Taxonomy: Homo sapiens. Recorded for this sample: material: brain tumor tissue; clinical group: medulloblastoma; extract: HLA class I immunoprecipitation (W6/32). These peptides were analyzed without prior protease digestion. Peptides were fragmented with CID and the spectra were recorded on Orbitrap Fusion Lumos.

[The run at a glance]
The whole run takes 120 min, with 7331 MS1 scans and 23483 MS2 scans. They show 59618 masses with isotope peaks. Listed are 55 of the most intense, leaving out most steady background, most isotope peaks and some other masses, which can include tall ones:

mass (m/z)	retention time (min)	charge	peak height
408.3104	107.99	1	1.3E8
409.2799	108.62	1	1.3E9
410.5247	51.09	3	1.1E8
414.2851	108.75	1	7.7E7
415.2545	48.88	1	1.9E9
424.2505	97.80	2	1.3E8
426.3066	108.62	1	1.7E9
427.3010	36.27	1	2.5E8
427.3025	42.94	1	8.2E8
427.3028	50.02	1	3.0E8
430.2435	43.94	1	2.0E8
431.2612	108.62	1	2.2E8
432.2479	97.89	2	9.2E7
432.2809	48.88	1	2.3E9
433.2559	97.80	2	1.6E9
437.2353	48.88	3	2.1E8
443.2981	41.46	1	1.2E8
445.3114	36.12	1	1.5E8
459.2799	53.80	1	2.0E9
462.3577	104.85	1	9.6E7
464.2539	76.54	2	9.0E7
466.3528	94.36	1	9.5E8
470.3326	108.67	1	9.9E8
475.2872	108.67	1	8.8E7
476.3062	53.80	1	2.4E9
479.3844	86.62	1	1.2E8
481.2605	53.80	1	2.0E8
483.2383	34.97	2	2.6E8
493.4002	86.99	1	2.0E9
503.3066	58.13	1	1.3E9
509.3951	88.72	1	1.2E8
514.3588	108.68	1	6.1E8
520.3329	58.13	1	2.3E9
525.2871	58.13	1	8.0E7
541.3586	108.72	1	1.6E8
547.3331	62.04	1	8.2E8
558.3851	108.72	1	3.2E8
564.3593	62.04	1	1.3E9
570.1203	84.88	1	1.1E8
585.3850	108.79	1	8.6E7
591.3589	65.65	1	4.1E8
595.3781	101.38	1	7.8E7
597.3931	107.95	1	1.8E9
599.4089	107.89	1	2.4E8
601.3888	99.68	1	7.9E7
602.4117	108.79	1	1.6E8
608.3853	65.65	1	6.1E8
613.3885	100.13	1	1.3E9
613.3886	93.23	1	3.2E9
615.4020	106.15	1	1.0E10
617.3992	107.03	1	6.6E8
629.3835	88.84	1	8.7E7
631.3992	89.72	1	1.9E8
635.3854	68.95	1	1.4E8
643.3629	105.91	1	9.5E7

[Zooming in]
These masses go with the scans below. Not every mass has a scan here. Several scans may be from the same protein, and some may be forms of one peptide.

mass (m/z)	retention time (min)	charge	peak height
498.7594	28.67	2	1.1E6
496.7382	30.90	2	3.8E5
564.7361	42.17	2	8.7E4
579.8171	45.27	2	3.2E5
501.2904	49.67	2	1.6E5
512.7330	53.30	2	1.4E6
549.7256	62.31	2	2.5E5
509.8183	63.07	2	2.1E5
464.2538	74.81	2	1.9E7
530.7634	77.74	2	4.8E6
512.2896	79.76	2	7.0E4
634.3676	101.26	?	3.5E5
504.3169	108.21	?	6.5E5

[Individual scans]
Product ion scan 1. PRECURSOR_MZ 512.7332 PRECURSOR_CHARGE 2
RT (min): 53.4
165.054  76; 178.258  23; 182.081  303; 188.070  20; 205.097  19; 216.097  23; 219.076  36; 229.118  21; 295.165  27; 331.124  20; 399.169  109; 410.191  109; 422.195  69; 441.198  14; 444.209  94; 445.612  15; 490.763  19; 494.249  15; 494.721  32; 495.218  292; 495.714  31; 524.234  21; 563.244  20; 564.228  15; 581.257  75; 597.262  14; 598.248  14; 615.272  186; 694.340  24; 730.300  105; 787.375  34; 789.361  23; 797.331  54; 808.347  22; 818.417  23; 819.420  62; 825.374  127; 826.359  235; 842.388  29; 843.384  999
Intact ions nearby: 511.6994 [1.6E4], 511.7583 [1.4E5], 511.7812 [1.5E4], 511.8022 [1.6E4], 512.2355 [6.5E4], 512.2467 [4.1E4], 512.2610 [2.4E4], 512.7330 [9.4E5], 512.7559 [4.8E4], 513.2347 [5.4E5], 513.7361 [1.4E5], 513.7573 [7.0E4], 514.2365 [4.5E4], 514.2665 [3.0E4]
Proposed peptides:
1. NTDLGNDLY: near certain, 99%
Protein: RNA polymerase-associated protein LEO1 (LEO1, Q8WVC0)
Peaks accounted for: 182.081 is y1 | 216.097 is b2 | 229.118 is internal-DL | 295.165 is y2 | 331.124 is b3 | 410.191 is y3 | 444.209 is b4 | 524.234 is y4 | 563.244 is y5-H2O | 564.228 is y5-NH3 | 581.257 is y5 | 597.262 is b6-H2O | 598.248 is b6-NH3 | 615.272 is b6 | 694.340 is y6 | 730.300 is b7 | 825.374 is b8-H2O | 826.359 is b8-NH3 | 843.384 is b8

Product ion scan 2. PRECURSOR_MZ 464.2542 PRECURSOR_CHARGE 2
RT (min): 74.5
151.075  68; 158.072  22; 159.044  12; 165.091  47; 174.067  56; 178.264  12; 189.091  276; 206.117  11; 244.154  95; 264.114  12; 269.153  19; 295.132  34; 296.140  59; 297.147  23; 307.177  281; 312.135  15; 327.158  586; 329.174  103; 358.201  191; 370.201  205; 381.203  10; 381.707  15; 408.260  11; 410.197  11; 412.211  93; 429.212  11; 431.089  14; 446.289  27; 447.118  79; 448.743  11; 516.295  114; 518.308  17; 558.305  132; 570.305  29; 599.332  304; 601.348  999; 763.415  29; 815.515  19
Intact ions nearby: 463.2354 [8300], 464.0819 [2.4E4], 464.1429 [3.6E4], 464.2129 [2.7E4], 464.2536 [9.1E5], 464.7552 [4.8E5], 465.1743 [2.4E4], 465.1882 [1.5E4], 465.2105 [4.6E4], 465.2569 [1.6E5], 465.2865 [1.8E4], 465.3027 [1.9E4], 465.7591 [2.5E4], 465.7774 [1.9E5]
Proposed peptides:
1. GSALRNPVN: toss-up, 60%
Protein: Glutamate receptor 1 (GRIA1, P42261), if the peptide is right
Peaks accounted for: 599.332 is b6

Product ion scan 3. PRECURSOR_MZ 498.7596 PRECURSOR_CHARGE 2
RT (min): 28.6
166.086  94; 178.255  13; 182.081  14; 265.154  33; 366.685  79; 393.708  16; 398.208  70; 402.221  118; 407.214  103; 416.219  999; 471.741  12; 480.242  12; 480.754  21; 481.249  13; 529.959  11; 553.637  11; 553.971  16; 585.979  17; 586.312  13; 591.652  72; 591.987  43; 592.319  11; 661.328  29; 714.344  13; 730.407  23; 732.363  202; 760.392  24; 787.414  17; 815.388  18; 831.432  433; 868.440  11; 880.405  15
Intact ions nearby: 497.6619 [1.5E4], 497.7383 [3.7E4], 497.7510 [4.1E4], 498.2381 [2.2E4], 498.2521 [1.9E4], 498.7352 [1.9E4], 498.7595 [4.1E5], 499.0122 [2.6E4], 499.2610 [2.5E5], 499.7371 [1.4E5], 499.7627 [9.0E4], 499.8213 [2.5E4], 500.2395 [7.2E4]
Proposed peptides:
1. RTSTSQAVF: very likely, 90%
Protein: Aspartate--tRNA ligase, cytoplasmic (DARS1, P14868)
Peaks accounted for: 166.086 is y1 | 265.154 is y2 | 366.685 is b7++ | 407.214 is b8-H2O++ | 416.219 is b8++ | 661.328 is b6 | 732.363 is b7 | 831.432 is b8

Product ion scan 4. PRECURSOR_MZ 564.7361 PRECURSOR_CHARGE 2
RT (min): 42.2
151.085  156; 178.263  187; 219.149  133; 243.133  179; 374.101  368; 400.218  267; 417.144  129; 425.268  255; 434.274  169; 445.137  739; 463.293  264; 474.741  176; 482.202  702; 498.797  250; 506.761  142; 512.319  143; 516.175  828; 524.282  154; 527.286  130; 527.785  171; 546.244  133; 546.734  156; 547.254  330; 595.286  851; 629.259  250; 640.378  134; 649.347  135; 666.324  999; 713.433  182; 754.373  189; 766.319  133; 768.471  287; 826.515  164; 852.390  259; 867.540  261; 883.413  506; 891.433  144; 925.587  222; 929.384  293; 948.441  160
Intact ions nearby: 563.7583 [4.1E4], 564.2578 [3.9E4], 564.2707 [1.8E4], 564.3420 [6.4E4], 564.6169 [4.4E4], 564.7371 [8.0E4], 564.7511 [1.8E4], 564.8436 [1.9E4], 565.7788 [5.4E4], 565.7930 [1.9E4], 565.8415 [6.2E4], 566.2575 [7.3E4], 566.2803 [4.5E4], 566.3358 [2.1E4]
Proposed peptides:
1. EM[Oxidation]DAALHYY: near certain, 99%
Protein: Intraflagellar transport protein 140 homolog (IFT140, Q96RY7)
Peaks accounted for: 374.101 is b3-H2O | 445.137 is b4-H2O | 482.202 is y3 | 516.175 is b5-H2O | 595.286 is y4 | 629.259 is b6-H2O | 666.324 is y5 | 766.319 is b7-H2O | 852.390 is y7 | 929.384 is b8-H2O

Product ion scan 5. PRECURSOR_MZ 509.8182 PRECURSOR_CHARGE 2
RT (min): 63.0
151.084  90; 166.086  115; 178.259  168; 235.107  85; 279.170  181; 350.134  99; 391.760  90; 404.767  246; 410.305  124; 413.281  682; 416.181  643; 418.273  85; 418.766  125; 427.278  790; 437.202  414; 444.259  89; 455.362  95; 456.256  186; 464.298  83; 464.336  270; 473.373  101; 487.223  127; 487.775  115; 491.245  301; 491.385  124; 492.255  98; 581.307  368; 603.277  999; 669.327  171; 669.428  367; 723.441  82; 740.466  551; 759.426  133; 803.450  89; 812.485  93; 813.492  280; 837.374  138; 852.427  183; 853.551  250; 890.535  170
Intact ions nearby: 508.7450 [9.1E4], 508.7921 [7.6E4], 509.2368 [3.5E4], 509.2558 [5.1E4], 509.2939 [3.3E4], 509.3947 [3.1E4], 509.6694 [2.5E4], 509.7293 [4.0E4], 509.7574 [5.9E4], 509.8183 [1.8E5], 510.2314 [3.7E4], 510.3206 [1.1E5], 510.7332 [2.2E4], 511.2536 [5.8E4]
Proposed peptides:
1. KAKDLLALF: near certain, 99%
Protein: ESF1 homolog (ESF1, Q9H501)
Peaks accounted for: 166.086 is y1 | 279.170 is y2 | 418.273 is b8-H2O++ | 418.766 is b8-NH3++ | 427.278 is b8++ | 669.428 is b6 | 723.441 is b7-NH3 | 740.466 is b7 | 853.551 is b8 | 890.535 is y8
Likely also present: YADPGVSFY, charge 2, m/z 509.73; its peaks: 235.107 is b2 | 350.134 is b3 | 416.181 is y3 | 603.277 is b6 | 669.327 is y6 | 837.374 is b8

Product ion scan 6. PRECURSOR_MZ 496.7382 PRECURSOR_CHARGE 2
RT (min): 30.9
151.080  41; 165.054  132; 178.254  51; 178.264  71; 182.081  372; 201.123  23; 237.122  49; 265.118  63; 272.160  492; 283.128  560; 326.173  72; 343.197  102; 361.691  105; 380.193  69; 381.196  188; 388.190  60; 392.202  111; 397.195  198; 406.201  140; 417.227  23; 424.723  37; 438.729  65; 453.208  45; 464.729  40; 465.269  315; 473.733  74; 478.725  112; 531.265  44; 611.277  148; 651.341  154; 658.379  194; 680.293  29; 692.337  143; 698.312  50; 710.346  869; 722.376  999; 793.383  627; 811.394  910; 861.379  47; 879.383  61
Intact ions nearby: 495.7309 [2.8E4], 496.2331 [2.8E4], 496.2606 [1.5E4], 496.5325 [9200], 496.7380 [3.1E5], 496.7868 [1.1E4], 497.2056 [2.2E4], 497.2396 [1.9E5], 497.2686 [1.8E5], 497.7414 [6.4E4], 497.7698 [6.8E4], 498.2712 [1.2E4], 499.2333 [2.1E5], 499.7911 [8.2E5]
Proposed peptides:
1. ISDHGTVTY: near certain, 99%
Protein: Lysosome-associated membrane glycoprotein 2 (LAMP2, P13473)
Peaks accounted for: 182.081 is y1 | 201.123 is b2 | 265.118 is y2-H2O | 283.128 is y2 | 397.195 is b8-H2O++ | 406.201 is b8++ | 453.208 is b4 | 611.277 is b6 | 692.337 is b7-H2O | 710.346 is b7 | 793.383 is b8-H2O | 811.394 is b8 | 861.379 is y8-H2O | 879.383 is y8
Likely also present: RM[Oxidation]LPHAPGV, charge 2, m/z 497.27; its peaks: 272.160 is y3 | 343.197 is y4 | 417.227 is b3 | 651.341 is b5 | 722.376 is b6

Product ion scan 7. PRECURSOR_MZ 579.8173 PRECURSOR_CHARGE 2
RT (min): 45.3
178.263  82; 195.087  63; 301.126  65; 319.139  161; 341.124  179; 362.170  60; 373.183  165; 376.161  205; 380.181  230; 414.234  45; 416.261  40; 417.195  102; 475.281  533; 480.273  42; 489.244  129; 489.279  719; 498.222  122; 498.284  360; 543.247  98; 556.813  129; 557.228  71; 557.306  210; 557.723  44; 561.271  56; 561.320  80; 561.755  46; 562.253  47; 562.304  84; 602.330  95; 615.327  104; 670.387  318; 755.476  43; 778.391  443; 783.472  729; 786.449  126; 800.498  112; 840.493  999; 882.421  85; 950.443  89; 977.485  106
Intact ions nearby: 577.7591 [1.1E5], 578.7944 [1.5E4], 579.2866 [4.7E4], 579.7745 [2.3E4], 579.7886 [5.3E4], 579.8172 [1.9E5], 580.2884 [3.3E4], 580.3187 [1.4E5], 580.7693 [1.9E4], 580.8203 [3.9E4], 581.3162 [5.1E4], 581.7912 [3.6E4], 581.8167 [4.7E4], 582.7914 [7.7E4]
Proposed peptides:
1. RTDAILLGHY: near certain, 99%
Protein: F-box only protein 9 (FBXO9, Q9UK97)
Peaks accounted for: 195.087 is internal-GH | 319.139 is y2 | 373.183 is b3 | 376.161 is y3 | 480.273 is b9-H2O++ | 489.244 is y4 | 489.279 is b9++ | 557.306 is b5 | 602.330 is y5 | 670.387 is b6 | 755.476 is a7 | 783.472 is b7 | 786.449 is y7 | 840.493 is b8
Likely also present: RTM[Oxidation]PIYPTY, charge 2, m/z 579.29; its peaks: 380.181 is y3 | 543.247 is y4 | 615.327 is b5 | 778.391 is b6

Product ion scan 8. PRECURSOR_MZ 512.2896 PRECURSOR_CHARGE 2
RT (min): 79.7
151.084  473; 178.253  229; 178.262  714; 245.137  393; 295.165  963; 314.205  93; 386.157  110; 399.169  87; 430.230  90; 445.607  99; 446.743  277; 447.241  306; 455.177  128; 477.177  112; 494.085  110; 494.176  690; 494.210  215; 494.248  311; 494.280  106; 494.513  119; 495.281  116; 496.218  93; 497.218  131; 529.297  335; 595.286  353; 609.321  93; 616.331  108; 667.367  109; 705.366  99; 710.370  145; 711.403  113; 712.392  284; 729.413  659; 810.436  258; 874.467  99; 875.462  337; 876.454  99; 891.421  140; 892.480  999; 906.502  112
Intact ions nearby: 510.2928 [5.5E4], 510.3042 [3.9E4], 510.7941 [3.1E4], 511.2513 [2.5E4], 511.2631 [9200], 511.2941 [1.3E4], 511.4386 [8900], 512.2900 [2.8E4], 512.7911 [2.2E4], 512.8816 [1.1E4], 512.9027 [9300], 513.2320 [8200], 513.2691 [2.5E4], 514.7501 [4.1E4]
Proposed peptides:
1. SLLTNSIYL: very likely, 95%
Protein: Metallophosphoesterase MPPED2 (MPPED2, Q15777)
Peaks accounted for: 295.165 is y2 | 314.205 is b3 | 495.281 is y4 | 529.297 is b5 | 609.321 is y5 | 616.331 is b6 | 710.370 is y6 | 711.403 is b7-H2O | 712.392 is b7-NH3 | 729.413 is b7 | 874.467 is b8-H2O | 892.480 is b8

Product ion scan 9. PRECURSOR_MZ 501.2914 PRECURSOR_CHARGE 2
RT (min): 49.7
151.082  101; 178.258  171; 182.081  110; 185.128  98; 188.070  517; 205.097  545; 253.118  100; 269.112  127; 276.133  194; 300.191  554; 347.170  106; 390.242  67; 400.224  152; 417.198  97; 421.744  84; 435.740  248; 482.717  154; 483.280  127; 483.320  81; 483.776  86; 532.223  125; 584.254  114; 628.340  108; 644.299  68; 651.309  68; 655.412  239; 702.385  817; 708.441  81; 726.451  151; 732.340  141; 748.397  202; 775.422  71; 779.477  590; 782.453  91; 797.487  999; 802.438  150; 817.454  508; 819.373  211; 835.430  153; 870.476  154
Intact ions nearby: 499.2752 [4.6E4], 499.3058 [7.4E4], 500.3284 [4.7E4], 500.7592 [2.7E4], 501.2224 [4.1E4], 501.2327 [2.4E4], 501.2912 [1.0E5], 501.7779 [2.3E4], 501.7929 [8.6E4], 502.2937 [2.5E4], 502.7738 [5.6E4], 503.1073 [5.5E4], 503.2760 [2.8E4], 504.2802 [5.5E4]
Proposed peptides:
1. LATKIQAAW: near certain, 99%
Protein: Unconventional myosin-Ic (MYO1C, O00159)
Peaks accounted for: 185.128 is b2 | 205.097 is y1 | 276.133 is y2 | 347.170 is y3 | 390.242 is b8-H2O++ | 400.224 is y7-H2O++ | 435.740 is y8-H2O++ | 655.412 is b6 | 708.441 is b7-H2O | 726.451 is b7 | 779.477 is b8-H2O | 797.487 is b8 | 817.454 is y7 | 870.476 is y8-H2O

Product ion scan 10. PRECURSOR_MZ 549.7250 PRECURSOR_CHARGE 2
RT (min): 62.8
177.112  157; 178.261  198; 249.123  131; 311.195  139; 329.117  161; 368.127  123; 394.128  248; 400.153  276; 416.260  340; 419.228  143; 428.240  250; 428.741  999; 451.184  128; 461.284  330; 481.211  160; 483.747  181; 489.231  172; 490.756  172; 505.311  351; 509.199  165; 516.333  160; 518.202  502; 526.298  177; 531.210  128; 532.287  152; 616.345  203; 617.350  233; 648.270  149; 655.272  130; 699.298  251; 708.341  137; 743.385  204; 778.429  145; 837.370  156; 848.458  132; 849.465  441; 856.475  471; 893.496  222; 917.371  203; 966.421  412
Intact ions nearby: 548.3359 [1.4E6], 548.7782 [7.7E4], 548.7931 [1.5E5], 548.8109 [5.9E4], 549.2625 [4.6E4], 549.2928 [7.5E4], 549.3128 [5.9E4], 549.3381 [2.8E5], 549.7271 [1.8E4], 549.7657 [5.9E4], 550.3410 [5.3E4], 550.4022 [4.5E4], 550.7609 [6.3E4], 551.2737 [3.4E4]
Proposed peptides:
1. ATDYTFAM[Oxidation]Y: very likely, 90%
Protein: G1/S-specific cyclin-D3 (CCND3, P30281)
Peaks accounted for: 329.117 is y2 | 400.153 is y3 | 451.184 is b4 | 648.270 is y5 | 699.298 is b6 | 917.371 is b8

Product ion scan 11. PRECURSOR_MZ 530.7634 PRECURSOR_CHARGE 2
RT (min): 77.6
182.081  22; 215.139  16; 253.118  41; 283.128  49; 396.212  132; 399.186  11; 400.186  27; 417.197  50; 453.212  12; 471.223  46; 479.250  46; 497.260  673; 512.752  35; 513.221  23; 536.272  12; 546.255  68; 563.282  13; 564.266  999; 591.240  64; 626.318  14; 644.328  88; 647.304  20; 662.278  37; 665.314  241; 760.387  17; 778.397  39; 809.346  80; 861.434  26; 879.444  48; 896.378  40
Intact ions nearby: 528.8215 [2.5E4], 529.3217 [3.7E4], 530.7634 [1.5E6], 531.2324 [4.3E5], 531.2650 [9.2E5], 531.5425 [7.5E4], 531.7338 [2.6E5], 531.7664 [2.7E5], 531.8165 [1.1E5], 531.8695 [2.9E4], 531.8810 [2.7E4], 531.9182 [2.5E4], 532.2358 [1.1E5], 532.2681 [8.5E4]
Proposed peptides:
1. SSELFTLTY: near certain, 99%
Protein: Trafficking protein particle complex subunit 3 (TRAPPC3, O43617)
Peaks accounted for: 182.081 is y1 | 215.139 is internal-TL | 283.128 is y2 | 396.212 is y3 | 399.186 is b4-H2O | 417.197 is b4 | 479.250 is y4-H2O | 497.260 is y4 | 536.272 is a5 | 546.255 is b5-H2O | 564.266 is b5 | 626.318 is y5-H2O | 644.328 is y5 | 647.304 is b6-H2O | 665.314 is b6 | 760.387 is b7-H2O | 778.397 is b7 | 861.434 is b8-H2O | 879.444 is b8
Likely also present: EEFGQAFSF, charge 2, m/z 531.23; its peaks: 253.118 is y2 | 400.186 is y3 | 471.223 is y4 | 591.240 is b5 | 662.278 is b6 | 809.346 is b7 | 896.378 is b8

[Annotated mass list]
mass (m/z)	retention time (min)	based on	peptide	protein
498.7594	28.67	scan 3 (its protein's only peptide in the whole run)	RTSTSQAVF	DARS1 (rests on one peptide)
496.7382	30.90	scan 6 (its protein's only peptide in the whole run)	ISDHGTVTY	LAMP2 (rests on one peptide)
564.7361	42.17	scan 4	EM[Oxidation]DAALHYY	IFT140
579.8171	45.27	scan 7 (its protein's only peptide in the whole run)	RTDAILLGHY	FBXO9 (rests on one peptide)
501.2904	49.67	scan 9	LATKIQAAW	MYO1C
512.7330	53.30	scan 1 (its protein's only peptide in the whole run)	NTDLGNDLY	LEO1 (rests on one peptide)
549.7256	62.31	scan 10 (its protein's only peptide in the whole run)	ATDYTFAM[Oxidation]Y	CCND3 (rests on one peptide)
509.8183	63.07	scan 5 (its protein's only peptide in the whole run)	KAKDLLALF	ESF1 (rests on one peptide)
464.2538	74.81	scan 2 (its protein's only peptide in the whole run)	GSALRNPVN (uncertain)	GRIA1, if the peptide is right (rests on one peptide)
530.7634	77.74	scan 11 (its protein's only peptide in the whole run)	SSELFTLTY	TRAPPC3 (rests on one peptide)
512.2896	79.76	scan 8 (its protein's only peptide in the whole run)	SLLTNSIYL	MPPED2 (rests on one peptide)
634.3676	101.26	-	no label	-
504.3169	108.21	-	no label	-